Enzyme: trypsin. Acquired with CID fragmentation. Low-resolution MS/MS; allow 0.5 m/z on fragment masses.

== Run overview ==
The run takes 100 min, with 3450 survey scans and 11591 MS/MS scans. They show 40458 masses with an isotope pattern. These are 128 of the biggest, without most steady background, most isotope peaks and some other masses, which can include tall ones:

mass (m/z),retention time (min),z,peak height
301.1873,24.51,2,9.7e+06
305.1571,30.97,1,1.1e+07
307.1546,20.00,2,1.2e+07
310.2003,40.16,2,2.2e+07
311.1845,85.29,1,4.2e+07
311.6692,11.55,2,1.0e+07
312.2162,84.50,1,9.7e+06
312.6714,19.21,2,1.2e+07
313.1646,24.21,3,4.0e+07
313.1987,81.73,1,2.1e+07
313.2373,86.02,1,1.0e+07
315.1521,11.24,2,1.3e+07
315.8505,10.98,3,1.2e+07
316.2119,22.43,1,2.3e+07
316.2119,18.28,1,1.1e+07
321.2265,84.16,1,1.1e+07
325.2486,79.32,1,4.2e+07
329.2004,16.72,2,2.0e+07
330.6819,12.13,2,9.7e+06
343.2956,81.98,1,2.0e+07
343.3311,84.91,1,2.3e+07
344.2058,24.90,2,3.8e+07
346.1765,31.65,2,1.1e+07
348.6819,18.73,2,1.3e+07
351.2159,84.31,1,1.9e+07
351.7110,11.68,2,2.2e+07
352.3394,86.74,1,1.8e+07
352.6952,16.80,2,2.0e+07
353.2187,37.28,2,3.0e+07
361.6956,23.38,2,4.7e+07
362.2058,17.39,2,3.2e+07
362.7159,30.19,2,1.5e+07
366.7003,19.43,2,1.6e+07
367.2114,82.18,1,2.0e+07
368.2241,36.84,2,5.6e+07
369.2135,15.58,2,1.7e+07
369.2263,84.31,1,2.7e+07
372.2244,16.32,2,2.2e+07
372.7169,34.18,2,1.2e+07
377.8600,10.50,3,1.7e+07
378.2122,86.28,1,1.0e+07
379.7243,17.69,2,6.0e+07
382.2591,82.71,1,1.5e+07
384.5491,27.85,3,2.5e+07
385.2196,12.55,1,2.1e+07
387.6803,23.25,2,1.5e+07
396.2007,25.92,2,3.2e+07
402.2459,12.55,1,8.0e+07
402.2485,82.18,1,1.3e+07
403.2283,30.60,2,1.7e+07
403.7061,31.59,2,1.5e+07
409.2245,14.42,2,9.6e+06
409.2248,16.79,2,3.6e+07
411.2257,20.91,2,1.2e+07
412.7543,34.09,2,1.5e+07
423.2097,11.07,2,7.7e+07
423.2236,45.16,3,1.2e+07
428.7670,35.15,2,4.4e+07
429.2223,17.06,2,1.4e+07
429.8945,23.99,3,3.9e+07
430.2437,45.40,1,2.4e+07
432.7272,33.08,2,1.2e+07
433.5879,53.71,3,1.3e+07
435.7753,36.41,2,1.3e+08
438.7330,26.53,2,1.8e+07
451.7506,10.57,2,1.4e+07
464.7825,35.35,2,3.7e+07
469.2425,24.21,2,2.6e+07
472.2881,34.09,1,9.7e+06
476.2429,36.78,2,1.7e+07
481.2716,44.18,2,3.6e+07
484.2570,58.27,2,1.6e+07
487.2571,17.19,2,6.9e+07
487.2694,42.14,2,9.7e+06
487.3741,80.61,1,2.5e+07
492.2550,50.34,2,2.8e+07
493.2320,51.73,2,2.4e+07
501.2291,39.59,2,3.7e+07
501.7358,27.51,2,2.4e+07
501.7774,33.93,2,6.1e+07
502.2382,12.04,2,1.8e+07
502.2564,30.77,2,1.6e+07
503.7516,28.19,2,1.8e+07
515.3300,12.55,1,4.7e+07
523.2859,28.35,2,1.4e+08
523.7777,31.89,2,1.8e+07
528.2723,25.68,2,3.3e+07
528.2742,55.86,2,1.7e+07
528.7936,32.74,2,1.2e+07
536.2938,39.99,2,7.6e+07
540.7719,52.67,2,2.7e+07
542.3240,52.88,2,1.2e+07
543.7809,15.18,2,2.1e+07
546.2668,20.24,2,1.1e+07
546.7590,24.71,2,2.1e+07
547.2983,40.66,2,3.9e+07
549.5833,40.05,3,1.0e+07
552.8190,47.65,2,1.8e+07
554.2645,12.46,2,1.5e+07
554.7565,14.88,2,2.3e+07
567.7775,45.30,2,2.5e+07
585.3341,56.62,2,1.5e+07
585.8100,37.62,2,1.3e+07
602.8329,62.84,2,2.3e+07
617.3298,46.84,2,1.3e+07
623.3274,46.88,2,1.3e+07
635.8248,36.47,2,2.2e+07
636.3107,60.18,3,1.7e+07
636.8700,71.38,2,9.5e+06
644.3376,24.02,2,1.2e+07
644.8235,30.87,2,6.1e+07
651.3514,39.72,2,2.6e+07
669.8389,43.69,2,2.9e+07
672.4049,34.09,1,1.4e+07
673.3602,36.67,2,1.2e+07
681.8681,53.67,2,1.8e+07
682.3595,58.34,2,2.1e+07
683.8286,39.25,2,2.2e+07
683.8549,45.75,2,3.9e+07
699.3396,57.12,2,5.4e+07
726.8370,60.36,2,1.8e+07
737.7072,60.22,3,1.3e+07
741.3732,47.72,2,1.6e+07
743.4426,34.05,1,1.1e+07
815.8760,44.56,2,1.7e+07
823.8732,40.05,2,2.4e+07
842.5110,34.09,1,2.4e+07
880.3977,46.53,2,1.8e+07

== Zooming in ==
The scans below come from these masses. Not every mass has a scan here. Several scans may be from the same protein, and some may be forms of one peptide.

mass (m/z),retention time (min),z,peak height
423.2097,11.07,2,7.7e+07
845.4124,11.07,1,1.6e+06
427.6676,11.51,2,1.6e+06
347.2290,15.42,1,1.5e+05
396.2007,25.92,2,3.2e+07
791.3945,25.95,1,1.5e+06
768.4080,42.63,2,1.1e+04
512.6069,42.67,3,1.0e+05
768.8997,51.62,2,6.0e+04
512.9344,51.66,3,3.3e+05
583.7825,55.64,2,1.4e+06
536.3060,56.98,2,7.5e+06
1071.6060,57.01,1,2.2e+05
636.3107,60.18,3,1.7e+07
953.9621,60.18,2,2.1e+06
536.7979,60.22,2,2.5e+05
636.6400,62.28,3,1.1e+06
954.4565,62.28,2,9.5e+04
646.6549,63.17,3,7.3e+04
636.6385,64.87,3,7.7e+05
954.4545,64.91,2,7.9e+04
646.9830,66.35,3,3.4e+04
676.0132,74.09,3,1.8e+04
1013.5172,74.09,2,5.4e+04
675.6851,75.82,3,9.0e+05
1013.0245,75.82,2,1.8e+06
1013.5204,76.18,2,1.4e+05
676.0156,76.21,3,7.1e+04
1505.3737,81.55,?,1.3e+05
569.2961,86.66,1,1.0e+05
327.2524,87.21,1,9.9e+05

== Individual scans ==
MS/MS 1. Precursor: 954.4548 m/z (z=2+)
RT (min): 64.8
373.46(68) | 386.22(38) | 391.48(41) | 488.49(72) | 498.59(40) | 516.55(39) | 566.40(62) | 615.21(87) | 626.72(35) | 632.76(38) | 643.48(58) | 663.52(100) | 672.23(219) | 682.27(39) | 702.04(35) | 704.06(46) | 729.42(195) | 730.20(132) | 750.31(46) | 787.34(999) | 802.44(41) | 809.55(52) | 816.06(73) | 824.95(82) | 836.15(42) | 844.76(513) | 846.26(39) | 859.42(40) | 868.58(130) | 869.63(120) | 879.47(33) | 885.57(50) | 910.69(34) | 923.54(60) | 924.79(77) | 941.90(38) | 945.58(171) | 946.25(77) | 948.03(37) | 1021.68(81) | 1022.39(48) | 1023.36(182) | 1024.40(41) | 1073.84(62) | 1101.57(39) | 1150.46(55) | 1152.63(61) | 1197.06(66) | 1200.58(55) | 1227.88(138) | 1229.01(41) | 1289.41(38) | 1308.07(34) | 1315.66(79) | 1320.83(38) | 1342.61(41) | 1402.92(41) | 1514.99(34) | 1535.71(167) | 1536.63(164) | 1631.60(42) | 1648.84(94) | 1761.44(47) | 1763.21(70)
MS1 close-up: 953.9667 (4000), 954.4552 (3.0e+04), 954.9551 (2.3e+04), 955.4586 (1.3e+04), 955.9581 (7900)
Top hit: YGN(deam)DDDRADQIGVDLLK
Probability: 95%
Assignments:
y(3): 373.46
y(4): 488.49
y(11): 1227.88
y(12)++: 672.23
y(13)++: 729.42
y(14)++: 787.34
y(15)++: 844.76
b(5): 566.40
b(9): 1023.36
b(14): 1535.71
b(15): 1648.84
b(15)++: 824.95
y(8)-NH3: 868.58
a(7): 809.55
p-H2O++: 945.58
b(9) M+1: 1024.40
y(11) M+1: 1229.01
b(14) M+1: 1536.63

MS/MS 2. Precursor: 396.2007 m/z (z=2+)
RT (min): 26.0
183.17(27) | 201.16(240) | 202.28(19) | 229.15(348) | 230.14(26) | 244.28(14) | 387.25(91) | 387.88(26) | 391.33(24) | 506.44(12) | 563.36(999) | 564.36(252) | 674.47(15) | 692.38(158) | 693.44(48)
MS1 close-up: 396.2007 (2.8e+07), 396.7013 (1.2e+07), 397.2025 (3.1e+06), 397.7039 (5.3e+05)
Top hit: VEGDFPK
Probability: 99%
Assignments:
y(2): 244.28
y(3): 391.33
y(5): 563.36
y(6): 692.38
b(2): 229.15
y(6)-H2O: 674.47
a(2): 201.16
p-H2O++: 387.25
y(5) M+1: 564.36
y(6) M+1: 693.44

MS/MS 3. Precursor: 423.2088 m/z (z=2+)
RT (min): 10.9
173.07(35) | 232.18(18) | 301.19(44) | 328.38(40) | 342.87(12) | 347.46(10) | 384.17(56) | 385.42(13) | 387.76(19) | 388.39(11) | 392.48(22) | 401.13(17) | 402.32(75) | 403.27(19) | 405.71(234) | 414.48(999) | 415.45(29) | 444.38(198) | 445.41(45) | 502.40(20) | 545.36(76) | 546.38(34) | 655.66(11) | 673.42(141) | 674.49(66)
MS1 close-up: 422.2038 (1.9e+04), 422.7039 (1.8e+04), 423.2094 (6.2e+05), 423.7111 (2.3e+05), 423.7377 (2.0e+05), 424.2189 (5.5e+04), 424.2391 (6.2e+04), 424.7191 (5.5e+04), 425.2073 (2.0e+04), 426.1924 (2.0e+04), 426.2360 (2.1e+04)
Top hit: ATGATPDGR
Probability: 99%
Assignments:
y(2): 232.18
y(4): 444.38
y(5): 545.36
y(7): 673.42
b(2): 173.07
b(4): 301.19
b(5): 402.32
y(7)-H2O++: 328.38
b(5)-H2O: 384.17
p-H2O++: 414.48
b(5) M+1: 403.27
y(4) M+1: 445.41
y(5) M+1: 546.38
y(7) M+1: 674.49

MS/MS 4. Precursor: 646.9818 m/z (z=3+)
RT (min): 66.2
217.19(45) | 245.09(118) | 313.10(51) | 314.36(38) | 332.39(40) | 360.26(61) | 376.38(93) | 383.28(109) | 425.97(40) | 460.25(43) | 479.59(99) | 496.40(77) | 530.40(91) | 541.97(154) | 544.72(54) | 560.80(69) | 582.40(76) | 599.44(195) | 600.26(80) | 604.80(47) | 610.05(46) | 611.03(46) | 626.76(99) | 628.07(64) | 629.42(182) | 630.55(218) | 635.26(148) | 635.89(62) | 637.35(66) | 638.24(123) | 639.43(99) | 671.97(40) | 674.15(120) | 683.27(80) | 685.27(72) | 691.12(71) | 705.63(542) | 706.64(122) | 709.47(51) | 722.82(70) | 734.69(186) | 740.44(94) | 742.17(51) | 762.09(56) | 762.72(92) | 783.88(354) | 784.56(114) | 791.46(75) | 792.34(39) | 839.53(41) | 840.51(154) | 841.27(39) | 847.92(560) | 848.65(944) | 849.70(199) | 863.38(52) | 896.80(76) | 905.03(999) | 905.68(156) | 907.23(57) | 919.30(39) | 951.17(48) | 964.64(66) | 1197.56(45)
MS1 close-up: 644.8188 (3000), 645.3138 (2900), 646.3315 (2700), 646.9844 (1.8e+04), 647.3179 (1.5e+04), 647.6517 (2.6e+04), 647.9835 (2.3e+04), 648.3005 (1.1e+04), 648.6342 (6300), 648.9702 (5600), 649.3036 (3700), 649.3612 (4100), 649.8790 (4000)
Top hit: DEN(deam)GLVIDYKVEGDFPK
Probability: 98%
Assignments:
y(7): 791.46
y(8)++: 460.25
y(9)++: 541.97
y(10): 1197.56
y(10)++: 599.44
y(12)++: 705.63
y(13)++: 762.09
y(15)++: 847.92
b(2): 245.09
b(3): 360.26
b(5): 530.40
b(6): 629.42
b(7): 742.17
b(15)++: 848.65
a(2): 217.19
y(7) M+1: 792.34

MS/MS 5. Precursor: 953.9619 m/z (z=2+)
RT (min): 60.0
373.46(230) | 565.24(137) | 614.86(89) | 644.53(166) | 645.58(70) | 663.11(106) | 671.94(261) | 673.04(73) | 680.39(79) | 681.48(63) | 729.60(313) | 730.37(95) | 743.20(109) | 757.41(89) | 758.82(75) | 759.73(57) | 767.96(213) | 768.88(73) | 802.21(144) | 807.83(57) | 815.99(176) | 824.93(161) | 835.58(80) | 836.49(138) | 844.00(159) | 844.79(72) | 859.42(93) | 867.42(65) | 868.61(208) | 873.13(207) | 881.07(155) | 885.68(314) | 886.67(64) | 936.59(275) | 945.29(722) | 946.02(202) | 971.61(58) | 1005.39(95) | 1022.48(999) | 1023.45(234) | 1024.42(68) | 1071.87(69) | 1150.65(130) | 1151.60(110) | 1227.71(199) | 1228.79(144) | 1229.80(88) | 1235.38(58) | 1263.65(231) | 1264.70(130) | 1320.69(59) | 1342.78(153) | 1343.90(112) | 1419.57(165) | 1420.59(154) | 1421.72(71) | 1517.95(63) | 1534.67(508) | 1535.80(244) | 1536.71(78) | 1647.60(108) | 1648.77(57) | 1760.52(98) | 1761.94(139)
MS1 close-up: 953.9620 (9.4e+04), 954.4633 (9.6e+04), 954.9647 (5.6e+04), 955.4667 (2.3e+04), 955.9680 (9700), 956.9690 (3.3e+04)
Compared with scan 1, this peptide measures about 0.99 Da lighter. Shared peaks include scan 1's y(3), y(11), y(12)++ and y(13)++.
Top hit: YGNDDDRADQIGVDLLK
Probability: 99%
Assignments:
y(3): 373.46
y(6): 644.53
y(8): 885.68
y(10): 1071.87
y(11): 1227.71
y(12): 1342.78
y(12)++: 671.94
y(13)++: 729.60
y(15)++: 844.00
b(5): 565.24
b(6): 680.39
b(7): 836.49
b(9): 1022.48
b(10): 1150.65
b(11): 1263.65
b(12): 1320.69
b(13): 1419.57
b(14): 1534.67
b(14)++: 767.96
b(16)++: 881.07
y(8)-NH3: 868.61
b(9)-NH3: 1005.39
p-H2O++: 945.29
y(6) M+1: 645.58
y(8) M+1: 886.67
b(9) M+1: 1023.45
b(10) M+1: 1151.60
y(11) M+1: 1228.79
b(11) M+1: 1264.70
y(12) M+1: 1343.90
b(13) M+1: 1420.59
b(14) M+1: 1535.80

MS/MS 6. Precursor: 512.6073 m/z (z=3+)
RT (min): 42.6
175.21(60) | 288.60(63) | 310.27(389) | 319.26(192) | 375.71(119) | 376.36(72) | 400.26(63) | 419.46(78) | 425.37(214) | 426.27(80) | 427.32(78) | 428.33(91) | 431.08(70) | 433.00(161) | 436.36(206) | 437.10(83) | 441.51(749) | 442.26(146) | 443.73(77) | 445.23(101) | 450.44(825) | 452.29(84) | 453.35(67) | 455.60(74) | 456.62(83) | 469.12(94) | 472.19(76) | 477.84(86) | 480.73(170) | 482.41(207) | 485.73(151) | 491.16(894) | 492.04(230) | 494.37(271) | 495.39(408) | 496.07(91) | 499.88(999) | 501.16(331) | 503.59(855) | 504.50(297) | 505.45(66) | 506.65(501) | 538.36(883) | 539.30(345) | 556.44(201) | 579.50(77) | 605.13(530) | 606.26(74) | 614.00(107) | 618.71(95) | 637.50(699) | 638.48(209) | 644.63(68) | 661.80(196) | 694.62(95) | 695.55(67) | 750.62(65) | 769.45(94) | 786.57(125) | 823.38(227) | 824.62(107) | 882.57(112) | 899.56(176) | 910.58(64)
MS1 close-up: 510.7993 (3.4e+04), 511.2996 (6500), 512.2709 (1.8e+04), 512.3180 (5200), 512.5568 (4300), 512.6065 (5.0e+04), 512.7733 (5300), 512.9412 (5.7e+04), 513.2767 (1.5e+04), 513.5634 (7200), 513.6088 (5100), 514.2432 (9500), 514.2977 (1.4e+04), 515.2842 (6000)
Top hit: TIRDENGLVIDYK
Probability: 99%
Assignments:
y(2): 310.27
y(3): 425.37
y(4): 538.36
y(5): 637.50
y(5)++: 319.26
y(6): 750.62
y(6)++: 375.71
b(7): 786.57
b(8): 899.56
b(8)++: 450.44
b(9)++: 499.88
b(10)++: 556.44
b(11)++: 614.00
b(7)-NH3: 769.45
b(11)-H2O++: 605.13
y(11)+++ or b(8)-H2O++: 441.51
p-H2O+++: 506.65
y(3) M+1: 426.27
y(4) M+1: 539.30
y(5) M+1: 638.48

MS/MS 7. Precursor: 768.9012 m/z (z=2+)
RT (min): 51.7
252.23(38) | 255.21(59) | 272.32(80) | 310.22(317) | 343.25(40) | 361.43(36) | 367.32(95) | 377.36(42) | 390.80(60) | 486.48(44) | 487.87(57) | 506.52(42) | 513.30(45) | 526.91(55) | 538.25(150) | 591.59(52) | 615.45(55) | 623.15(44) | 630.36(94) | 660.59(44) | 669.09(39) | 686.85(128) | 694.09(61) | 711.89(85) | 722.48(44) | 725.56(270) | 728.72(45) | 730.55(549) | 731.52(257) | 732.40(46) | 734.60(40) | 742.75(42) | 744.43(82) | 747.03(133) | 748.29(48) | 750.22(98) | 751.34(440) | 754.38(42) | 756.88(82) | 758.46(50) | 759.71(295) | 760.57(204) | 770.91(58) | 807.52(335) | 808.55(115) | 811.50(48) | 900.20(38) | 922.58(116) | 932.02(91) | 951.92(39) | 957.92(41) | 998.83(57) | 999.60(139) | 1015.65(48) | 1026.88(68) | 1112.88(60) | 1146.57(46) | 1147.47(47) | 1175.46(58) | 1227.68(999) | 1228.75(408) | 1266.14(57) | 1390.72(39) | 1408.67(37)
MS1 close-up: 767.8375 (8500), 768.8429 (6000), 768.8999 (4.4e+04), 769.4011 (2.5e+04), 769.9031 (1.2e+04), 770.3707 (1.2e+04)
Top hit: TIRDEN(deam)GLVIDYK
Probability: 99%
Assignments:
y(2): 310.22
y(4): 538.25
y(7): 807.52
y(8): 922.58
b(5): 615.45
b(6): 730.55
b(9): 999.60
b(11): 1227.68
b(12): 1390.72
b(12)-H2O++: 686.85
a(3): 343.25
p-H2O++: 759.71
b(6) M+1: 731.52
y(7) M+1: 808.55
b(11) M+1: 1228.75

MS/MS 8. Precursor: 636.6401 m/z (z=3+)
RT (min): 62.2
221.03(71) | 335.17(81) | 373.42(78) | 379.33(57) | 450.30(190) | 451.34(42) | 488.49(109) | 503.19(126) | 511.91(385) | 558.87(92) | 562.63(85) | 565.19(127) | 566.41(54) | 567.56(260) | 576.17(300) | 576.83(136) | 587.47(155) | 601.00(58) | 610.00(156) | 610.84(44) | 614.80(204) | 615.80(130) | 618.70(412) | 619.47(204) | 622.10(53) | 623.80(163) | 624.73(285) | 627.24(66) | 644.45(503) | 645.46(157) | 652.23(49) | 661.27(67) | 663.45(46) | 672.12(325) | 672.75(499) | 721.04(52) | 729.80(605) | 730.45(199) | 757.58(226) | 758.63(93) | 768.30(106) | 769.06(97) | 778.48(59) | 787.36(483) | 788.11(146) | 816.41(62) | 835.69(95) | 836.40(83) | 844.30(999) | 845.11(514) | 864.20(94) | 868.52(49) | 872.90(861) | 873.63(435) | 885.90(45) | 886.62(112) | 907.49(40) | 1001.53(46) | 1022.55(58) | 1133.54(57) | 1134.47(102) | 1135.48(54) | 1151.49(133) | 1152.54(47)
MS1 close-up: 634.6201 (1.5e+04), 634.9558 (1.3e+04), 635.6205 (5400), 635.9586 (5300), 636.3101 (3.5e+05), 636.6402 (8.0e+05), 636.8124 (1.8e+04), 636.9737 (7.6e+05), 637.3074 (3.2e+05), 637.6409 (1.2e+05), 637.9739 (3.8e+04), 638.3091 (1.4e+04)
The same neutral mass as scan 1, at another charge, but 3 min earlier. A modification may sit on another residue here, which would move the fragments between the two sites. Shared peaks include that scan's y(3), y(4), y(13)++, y(14)++ and y(15)++.
Top hit: YGNDDDRADQ(deam)IGVDLLK
Probability: 99%
Assignments:
y(3): 373.42
y(4): 488.49
y(5): 587.47
y(6): 644.45
y(7): 757.58
y(7)++: 379.33
y(8): 886.62
y(9): 1001.53
y(11)++: 614.80
y(12)++: 672.75
y(13)++: 729.80
y(14)++: 787.36
y(15)++: 844.30
y(16)++: 872.90
b(2): 221.03
b(3): 335.17
b(4): 450.30
b(5): 565.19
b(7): 836.40
b(8): 907.49
b(9): 1022.55
b(9)++: 511.91
b(10): 1151.49
b(10)++: 576.17
b(12)++: 661.27
b(14)++: 768.30
y(8)-H2O: 868.52
y(13)-H2O++: 721.04
y(14)-H2O++: 778.48
y(15)-H2O++: 835.69
y(16)-H2O++: 864.20
b(10)-H2O: 1133.54
b(10)-H2O++: 567.56
b(11)-H2O++: 623.80
b(4) M+1: 451.34
y(6) M+1: 645.46
y(7) M+1: 758.63
b(10) M+1: 1152.54

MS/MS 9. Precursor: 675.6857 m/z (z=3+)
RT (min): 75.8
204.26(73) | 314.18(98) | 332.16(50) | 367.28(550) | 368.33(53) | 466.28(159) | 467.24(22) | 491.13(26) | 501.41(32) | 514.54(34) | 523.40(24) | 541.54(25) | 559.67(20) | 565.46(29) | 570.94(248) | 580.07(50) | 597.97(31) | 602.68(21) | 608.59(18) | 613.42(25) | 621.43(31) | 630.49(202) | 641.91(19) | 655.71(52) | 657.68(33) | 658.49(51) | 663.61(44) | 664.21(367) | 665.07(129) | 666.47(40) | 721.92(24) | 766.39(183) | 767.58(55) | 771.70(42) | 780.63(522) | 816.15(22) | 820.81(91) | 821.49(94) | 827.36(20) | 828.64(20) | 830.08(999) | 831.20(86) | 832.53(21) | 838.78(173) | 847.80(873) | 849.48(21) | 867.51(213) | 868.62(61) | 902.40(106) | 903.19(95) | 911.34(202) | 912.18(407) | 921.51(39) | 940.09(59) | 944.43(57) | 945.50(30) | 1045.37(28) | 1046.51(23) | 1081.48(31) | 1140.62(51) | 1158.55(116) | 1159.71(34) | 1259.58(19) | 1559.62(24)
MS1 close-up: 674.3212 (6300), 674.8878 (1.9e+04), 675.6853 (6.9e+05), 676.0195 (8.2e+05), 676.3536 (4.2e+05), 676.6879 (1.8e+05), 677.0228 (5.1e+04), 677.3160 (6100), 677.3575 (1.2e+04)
Top hit: DSEPTTSILTITSNVVYGK
Probability: 99%
Assignments:
y(2): 204.26
y(3): 367.28
y(4): 466.28
y(5): 565.46
y(7): 766.39
y(8): 867.51
y(10): 1081.48
y(10)++: 541.54
y(11)++: 597.97
y(16)++: 847.80
y(17)++: 912.18
b(3): 332.16
b(9): 944.43
b(10): 1045.37
b(10)++: 523.40
b(11): 1158.55
b(12): 1259.58
b(12)++: 630.49
b(15)++: 780.63
b(16)++: 830.08
b(17)++: 911.34
b(18)++: 940.09
y(8)-H2O: 849.48
b(3)-H2O: 314.18
b(11)-H2O: 1140.62
b(11)-H2O++: 570.94
b(12)-H2O++: 621.43
b(14)-H2O++: 721.92
b(16)-H2O++: 820.81
b(17)-H2O++: 902.40
y(16)-H2O++ or y(16)-NH3++: 838.78
y(3) M+1: 368.33
y(4) M+1: 467.24
y(7) M+1: 767.58
y(8) M+1: 868.62
b(9) M+1: 945.50
b(10) M+1: 1046.51
b(11) M+1: 1159.71

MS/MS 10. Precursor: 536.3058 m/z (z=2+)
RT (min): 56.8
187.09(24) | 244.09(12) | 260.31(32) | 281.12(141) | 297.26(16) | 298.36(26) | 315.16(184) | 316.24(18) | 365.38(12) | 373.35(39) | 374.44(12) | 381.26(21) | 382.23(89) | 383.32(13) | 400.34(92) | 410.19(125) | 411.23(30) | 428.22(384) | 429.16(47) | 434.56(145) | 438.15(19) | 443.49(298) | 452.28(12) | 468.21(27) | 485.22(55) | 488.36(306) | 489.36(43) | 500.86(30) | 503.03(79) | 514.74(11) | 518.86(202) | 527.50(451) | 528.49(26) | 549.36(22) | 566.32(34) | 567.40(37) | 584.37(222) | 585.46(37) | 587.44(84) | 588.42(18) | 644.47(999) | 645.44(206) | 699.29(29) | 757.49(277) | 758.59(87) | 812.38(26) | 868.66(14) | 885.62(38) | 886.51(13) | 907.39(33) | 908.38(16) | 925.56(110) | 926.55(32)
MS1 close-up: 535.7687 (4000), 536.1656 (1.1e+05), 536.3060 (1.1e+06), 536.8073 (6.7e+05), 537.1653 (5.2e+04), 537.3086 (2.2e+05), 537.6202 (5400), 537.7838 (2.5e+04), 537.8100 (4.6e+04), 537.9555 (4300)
Against scan 5, the neutral mass is about 835.31 Da lighter. Shared peaks include that scan's y(3), y(6) and y(8). Moved by the same mass: that scan's b(9) to 187.09 (b(2) here), b(10) to 315.16 (b(3) here), b(11) to 428.22 (b(4) here), b(12) to 485.22 (b(5) here), b(13) to 584.37 (b(6) here).
Top hit: ADQIGVDLLK
Probability: 99%
Assignments:
y(2): 260.31
y(3): 373.35
y(4): 488.36
y(5): 587.44
y(6): 644.47
y(7): 757.49
y(8): 885.62
y(8)++: 443.49
y(9)++: 500.86
b(2): 187.09
b(3): 315.16
b(4): 428.22
b(5): 485.22
b(6): 584.37
b(7): 699.29
b(8): 812.38
b(9): 925.56
y(8)-H2O++: 434.56
b(4)-H2O: 410.19
b(5)-NH3: 468.21
b(6)-H2O: 566.32
b(6)-NH3: 567.40
a(4): 400.34
p-H2O++: 527.50
y(3) M+1: 374.44
b(4) M+1: 429.16
y(4) M+1: 489.36
b(6) M+1: 585.46
y(5) M+1: 588.42
y(6) M+1: 645.44
y(7) M+1: 758.59
y(8) M+1: 886.51
b(9) M+1: 926.55

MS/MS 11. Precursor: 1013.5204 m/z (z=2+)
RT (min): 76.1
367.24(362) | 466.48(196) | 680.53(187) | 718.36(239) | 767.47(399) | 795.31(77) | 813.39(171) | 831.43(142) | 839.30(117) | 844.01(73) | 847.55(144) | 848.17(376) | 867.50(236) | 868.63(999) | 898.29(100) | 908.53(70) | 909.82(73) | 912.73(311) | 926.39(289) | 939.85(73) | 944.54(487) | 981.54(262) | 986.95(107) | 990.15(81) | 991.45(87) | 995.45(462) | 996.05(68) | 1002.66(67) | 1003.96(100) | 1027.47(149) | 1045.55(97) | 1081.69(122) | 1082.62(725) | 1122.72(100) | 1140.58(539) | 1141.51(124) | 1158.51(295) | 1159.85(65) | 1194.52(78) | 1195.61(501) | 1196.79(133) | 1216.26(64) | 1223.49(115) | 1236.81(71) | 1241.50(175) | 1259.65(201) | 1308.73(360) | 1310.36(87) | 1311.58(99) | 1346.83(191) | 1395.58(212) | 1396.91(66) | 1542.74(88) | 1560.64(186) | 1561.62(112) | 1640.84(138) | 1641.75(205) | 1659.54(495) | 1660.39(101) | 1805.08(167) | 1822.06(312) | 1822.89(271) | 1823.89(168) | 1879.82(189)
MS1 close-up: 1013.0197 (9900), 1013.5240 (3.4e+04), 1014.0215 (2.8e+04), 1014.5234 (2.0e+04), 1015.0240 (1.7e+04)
Relative to scan 9, the neutral mass is about 0.99 Da heavier. Recurring here: that scan's b(9), b(10), b(11), b(12), y(3), y(4) and y(16)++.
Top hit: DSEPTTSILTITSN(deam)VVYGK
Probability: 95%
Assignments:
y(3): 367.24
y(4): 466.48
y(6): 680.53
y(7): 767.47
y(8): 868.63
y(9): 981.54
y(10): 1082.62
y(11): 1195.61
y(12): 1308.73
y(13): 1395.58
y(16)++: 848.17
y(17)++: 912.73
b(7): 718.36
b(8): 831.43
b(9): 944.54
b(10): 1045.55
b(11): 1158.51
b(12): 1259.65
b(13): 1346.83
b(15): 1560.64
b(18): 1879.82
b(8)-H2O: 813.39
b(9)-H2O: 926.39
b(10)-H2O: 1027.47
b(11)-H2O: 1140.58
b(12)-H2O: 1241.50
b(15)-H2O: 1542.74
b(16)-H2O: 1641.75
b(17)-H2O: 1805.08
b(11)-H2O M+1: 1141.51
y(11) M+1: 1196.79
b(15) M+1: 1561.62

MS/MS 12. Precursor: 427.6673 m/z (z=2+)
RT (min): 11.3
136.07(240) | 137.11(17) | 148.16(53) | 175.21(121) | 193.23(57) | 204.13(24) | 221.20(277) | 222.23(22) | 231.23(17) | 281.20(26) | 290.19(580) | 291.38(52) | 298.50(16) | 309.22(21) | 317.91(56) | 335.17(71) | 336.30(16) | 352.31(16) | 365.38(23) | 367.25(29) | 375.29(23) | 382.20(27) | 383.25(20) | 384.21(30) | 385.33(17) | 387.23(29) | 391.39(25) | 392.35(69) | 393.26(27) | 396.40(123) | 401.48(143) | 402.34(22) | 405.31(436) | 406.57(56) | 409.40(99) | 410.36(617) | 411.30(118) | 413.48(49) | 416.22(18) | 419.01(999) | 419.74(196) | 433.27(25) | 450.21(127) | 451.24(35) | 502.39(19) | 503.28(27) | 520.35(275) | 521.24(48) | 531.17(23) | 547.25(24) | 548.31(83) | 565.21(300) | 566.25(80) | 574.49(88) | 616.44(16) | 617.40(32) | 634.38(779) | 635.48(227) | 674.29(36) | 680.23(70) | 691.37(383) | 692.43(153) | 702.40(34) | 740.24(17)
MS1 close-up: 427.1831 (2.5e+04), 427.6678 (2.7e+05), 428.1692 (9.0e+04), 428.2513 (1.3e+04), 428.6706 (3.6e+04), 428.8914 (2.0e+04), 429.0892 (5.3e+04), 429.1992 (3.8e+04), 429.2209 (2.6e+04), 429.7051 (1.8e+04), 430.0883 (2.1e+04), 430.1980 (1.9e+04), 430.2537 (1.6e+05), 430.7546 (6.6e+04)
Relative to scan 5, this peptide measures about 1052.59 Da lighter. Recurring here: that scan's b(5) and b(6). Shifted by that mass: that scan's y(11) to 175.21 (y(1) here), y(12) to 290.19 (y(2) here).
Top hit: YGNDDDR
Probability: 99%
Assignments:
y(1): 175.21
y(2): 290.19
y(3): 405.31
y(4): 520.35
y(5): 634.38
y(6): 691.37
b(2): 221.20
b(3): 335.17
b(4): 450.21
b(5): 565.21
b(6): 680.23
y(3)-H2O: 387.23
y(4)-NH3: 503.28
y(6)-NH3: 674.29
b(4)-NH3: 433.27
b(5)-H2O: 547.25
b(5)-NH3: 548.31
a(2): 193.23
p-H2O++: 419.01
b(4) M+1: 451.24
y(4) M+1: 521.24
b(5) M+1: 566.25
y(5) M+1: 635.48
y(6) M+1: 692.43

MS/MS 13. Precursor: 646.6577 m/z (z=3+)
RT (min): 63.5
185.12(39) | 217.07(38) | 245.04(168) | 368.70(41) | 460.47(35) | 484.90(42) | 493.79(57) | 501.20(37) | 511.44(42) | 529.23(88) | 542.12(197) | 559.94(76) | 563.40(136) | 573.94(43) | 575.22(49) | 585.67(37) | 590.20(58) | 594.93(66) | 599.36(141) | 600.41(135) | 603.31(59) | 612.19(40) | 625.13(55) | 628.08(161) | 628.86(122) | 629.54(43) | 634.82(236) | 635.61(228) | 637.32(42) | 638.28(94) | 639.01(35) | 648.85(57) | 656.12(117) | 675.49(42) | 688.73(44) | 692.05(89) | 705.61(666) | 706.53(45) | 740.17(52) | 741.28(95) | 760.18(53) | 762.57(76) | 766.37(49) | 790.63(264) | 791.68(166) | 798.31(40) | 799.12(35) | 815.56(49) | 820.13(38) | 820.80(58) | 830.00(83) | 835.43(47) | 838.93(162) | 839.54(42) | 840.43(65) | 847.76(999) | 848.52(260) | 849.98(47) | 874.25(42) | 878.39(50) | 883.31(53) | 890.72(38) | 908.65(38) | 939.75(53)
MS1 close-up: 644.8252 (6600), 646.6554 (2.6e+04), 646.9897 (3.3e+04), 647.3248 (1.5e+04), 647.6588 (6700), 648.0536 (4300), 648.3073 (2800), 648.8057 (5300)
Compared with scan 4, this peptide measures about 0.97 Da lighter. Shared peaks include scan 4's b(2), y(9)++, y(10)++ and y(12)++.
Top hit: DENGLVIDYKVEGDFPK
Probability: 99%
Assignments:
y(5): 563.40
y(6): 692.05
y(9)++: 542.12
y(10)++: 599.36
y(11)++: 656.12
y(12)++: 705.61
y(14)++: 790.63
b(2): 245.04
b(5): 529.23
b(6): 628.08
b(7): 741.28
a(2): 217.07
y(15)++ or b(15)++: 847.76

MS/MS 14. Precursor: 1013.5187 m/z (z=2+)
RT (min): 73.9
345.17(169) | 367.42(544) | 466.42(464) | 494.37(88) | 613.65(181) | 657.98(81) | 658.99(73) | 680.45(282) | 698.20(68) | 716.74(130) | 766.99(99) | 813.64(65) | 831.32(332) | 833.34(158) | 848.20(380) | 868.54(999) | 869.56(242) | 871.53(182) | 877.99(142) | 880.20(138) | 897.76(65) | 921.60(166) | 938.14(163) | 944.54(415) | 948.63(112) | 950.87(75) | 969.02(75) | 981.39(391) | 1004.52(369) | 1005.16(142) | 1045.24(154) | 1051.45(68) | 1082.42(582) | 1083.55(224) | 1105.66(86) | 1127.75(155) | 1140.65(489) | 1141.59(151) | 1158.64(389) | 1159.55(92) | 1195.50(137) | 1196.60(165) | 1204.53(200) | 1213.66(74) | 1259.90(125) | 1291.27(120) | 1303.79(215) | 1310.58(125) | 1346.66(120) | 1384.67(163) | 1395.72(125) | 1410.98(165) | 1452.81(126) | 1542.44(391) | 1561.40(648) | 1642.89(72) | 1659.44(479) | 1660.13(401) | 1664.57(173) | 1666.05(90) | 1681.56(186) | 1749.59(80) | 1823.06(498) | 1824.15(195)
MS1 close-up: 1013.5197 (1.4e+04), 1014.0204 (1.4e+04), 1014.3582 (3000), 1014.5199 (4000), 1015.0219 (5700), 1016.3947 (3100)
The same precursor as scan 11, but 2 min earlier. Recurring here: scan 11's y(4), y(6), y(8), y(9), y(10), y(11), y(13) and y(16)++.
Top hit: DSEPTTSILTITSN(deam)VVYGK
Probability: 95%
Assignments:
y(3): 367.42
y(4): 466.42
y(6): 680.45
y(8): 868.54
y(9): 981.39
y(10): 1082.42
y(11): 1195.50
y(13): 1395.72
y(16)++: 848.20
b(8): 831.32
b(9): 944.54
b(11): 1158.64
b(12): 1259.90
b(13): 1346.66
b(16): 1660.13
b(17): 1823.06
b(8)-H2O: 813.64
b(11)-H2O: 1140.65
b(16)-NH3: 1642.89
p-H2O++: 1004.52
y(8) M+1: 869.56
y(10) M+1: 1083.55
b(11)-H2O M+1: 1141.59
b(11) M+1: 1159.55

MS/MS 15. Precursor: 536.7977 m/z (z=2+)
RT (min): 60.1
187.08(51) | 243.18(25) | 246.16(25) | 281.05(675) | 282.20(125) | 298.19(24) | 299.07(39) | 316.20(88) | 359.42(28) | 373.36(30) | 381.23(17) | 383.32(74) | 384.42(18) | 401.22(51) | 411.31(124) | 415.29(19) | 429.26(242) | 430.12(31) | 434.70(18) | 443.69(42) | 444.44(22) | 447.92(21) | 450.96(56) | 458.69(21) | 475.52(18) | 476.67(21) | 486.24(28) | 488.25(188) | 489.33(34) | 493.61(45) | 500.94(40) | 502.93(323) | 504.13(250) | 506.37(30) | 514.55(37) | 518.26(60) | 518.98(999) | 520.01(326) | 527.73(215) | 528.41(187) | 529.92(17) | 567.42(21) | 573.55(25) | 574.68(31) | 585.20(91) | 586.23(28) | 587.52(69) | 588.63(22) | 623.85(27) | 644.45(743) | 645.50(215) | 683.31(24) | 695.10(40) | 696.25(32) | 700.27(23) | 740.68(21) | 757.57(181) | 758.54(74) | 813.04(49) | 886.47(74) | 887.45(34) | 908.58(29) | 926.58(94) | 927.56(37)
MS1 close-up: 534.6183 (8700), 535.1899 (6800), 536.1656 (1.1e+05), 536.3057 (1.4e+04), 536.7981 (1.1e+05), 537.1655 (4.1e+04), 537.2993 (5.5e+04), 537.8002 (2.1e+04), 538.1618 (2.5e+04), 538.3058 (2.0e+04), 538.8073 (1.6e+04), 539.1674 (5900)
Against scan 10, the neutral mass is about 0.98 Da heavier. Recurring here: scan 10's b(2), y(3), y(4), y(5), y(6) and y(7).
Top hit: ADQ(deam)IGVDLLK
Probability: 99%
Assignments:
y(3): 373.36
y(4): 488.25
y(5): 587.52
y(6): 644.45
y(7): 757.57
b(2): 187.08
b(3): 316.20
b(4): 429.26
b(5): 486.24
b(6): 585.20
b(9): 926.58
y(2)-NH3: 243.18
b(3)-H2O: 298.19
b(3)-NH3: 299.07
b(4)-H2O: 411.31
b(6)-H2O: 567.42
b(7)-NH3: 683.31
b(9)-H2O: 908.58
a(4): 401.22
p-H2O++: 527.73
b(4) M+1: 430.12
y(4) M+1: 489.33
b(6) M+1: 586.23
y(5) M+1: 588.63
y(6) M+1: 645.50
y(7) M+1: 758.54
b(9) M+1: 927.56

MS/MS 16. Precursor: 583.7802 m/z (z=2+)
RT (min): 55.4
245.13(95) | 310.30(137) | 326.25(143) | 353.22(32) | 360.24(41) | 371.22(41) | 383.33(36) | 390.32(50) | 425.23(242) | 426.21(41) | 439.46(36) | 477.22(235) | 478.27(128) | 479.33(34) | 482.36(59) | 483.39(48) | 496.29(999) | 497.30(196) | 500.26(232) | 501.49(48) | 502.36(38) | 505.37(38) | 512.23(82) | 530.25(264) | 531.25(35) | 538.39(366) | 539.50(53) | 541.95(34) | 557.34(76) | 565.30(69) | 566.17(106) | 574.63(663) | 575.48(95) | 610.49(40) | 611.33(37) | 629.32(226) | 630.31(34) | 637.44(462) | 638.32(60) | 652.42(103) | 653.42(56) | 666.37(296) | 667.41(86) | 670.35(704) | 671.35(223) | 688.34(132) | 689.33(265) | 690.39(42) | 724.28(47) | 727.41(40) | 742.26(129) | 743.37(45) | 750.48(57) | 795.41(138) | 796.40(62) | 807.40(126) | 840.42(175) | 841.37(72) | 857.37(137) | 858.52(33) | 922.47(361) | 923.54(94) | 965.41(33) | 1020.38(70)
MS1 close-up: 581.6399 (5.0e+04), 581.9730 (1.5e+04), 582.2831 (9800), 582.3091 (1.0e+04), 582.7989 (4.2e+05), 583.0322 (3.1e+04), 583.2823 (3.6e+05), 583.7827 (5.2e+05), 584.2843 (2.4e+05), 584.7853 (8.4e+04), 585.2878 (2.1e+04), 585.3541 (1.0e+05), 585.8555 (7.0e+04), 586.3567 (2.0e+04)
Compared with scan 7, this peptide measures about 370.24 Da lighter. The peaks in common include that scan's y(2), y(4), y(7) and y(8). Shifted by that mass: that scan's b(5) to 245.13 (b(2) here), b(6) to 360.24 (b(3) here), b(9) to 629.32 (b(6) here), b(11) to 857.37 (b(8) here), b(12) to 1020.38 (b(9) here).
Top hit: DEN(deam)GLVIDYK
Probability: 99%
Assignments:
y(2): 310.30
y(3): 425.23
y(4): 538.39
y(5): 637.44
y(6): 750.48
y(7): 807.40
y(8): 922.47
b(2): 245.13
b(3): 360.24
b(5): 530.25
b(6): 629.32
b(7): 742.26
b(8): 857.37
b(9): 1020.38
b(5)-H2O: 512.23
b(7)-H2O: 724.28
b(8)-NH3: 840.42
p-H2O++: 574.63
y(3) M+1: 426.21
b(5) M+1: 531.25
y(4) M+1: 539.50
b(6) M+1: 630.31
y(5) M+1: 638.32
b(7) M+1: 743.37
b(8)-NH3 M+1: 841.37
b(8) M+1: 858.52
y(8) M+1: 923.54

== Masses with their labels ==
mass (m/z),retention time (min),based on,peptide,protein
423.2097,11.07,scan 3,ATGATPDGR,Formate acetyltransferase (A0A1M5ZWD1)
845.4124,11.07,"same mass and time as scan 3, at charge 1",ATGATPDGR,Formate acetyltransferase (A0A1M5ZWD1)
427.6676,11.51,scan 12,YGNDDDR,Formate acetyltransferase (A0A1M5ZWD1)
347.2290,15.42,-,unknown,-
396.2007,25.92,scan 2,VEGDFPK,Formate acetyltransferase (A0A1M5ZWD1)
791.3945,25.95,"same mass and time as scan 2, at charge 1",VEGDFPK,Formate acetyltransferase (A0A1M5ZWD1)
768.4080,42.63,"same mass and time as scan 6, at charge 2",TIRDENGLVIDYK,Formate acetyltransferase (A0A1M5ZWD1)
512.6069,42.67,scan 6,TIRDENGLVIDYK,Formate acetyltransferase (A0A1M5ZWD1)
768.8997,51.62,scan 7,TIRDEN(deam)GLVIDYK,Formate acetyltransferase (A0A1M5ZWD1)
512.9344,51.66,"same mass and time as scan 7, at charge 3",TIRDEN(deam)GLVIDYK,Formate acetyltransferase (A0A1M5ZWD1)
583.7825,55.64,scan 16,DEN(deam)GLVIDYK,Formate acetyltransferase (A0A1M5ZWD1)
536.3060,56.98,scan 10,ADQIGVDLLK,Formate acetyltransferase (A0A1M5ZWD1)
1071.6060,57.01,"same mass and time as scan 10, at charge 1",ADQIGVDLLK,Formate acetyltransferase (A0A1M5ZWD1)
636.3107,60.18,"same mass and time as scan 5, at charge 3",YGNDDDRADQIGVDLLK,Formate acetyltransferase (A0A1M5ZWD1)
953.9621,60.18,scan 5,YGNDDDRADQIGVDLLK,Formate acetyltransferase (A0A1M5ZWD1)
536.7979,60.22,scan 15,ADQ(deam)IGVDLLK,Formate acetyltransferase (A0A1M5ZWD1)
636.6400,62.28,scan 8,YGNDDDRADQ(deam)IGVDLLK,Formate acetyltransferase (A0A1M5ZWD1)
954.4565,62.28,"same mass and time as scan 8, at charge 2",YGNDDDRADQ(deam)IGVDLLK,Formate acetyltransferase (A0A1M5ZWD1)
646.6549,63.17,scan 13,DENGLVIDYKVEGDFPK,Formate acetyltransferase (A0A1M5ZWD1)
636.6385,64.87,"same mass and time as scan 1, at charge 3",YGN(deam)DDDRADQIGVDLLK,Formate acetyltransferase (A0A1M5ZWD1)
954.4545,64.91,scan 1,YGN(deam)DDDRADQIGVDLLK,Formate acetyltransferase (A0A1M5ZWD1)
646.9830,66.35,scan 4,DEN(deam)GLVIDYKVEGDFPK,Formate acetyltransferase (A0A1M5ZWD1)
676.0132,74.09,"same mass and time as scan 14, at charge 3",DSEPTTSILTITSN(deam)VVYGK,Formate acetyltransferase (A0A1M5ZWD1)
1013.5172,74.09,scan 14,DSEPTTSILTITSN(deam)VVYGK,Formate acetyltransferase (A0A1M5ZWD1)
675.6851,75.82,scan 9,DSEPTTSILTITSNVVYGK,Formate acetyltransferase (A0A1M5ZWD1)
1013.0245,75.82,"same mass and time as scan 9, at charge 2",DSEPTTSILTITSNVVYGK,Formate acetyltransferase (A0A1M5ZWD1)
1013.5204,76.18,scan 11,DSEPTTSILTITSN(deam)VVYGK,Formate acetyltransferase (A0A1M5ZWD1)
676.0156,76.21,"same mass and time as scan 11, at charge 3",DSEPTTSILTITSN(deam)VVYGK,Formate acetyltransferase (A0A1M5ZWD1)
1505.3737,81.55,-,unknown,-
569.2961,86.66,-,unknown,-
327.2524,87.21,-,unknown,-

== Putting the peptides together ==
- Scans 1, 2, 3, 4, 5, 6, 7, 8, 9, 10, 11, 12, 13, 14, 15 and 16: 9 peptides of Formate acetyltransferase (SAMN02745229_02783, A0A1M5ZWD1, Butyrivibrio fibrisolvens). These scans cover residues 554-590 and 604-631 of its 764 residues.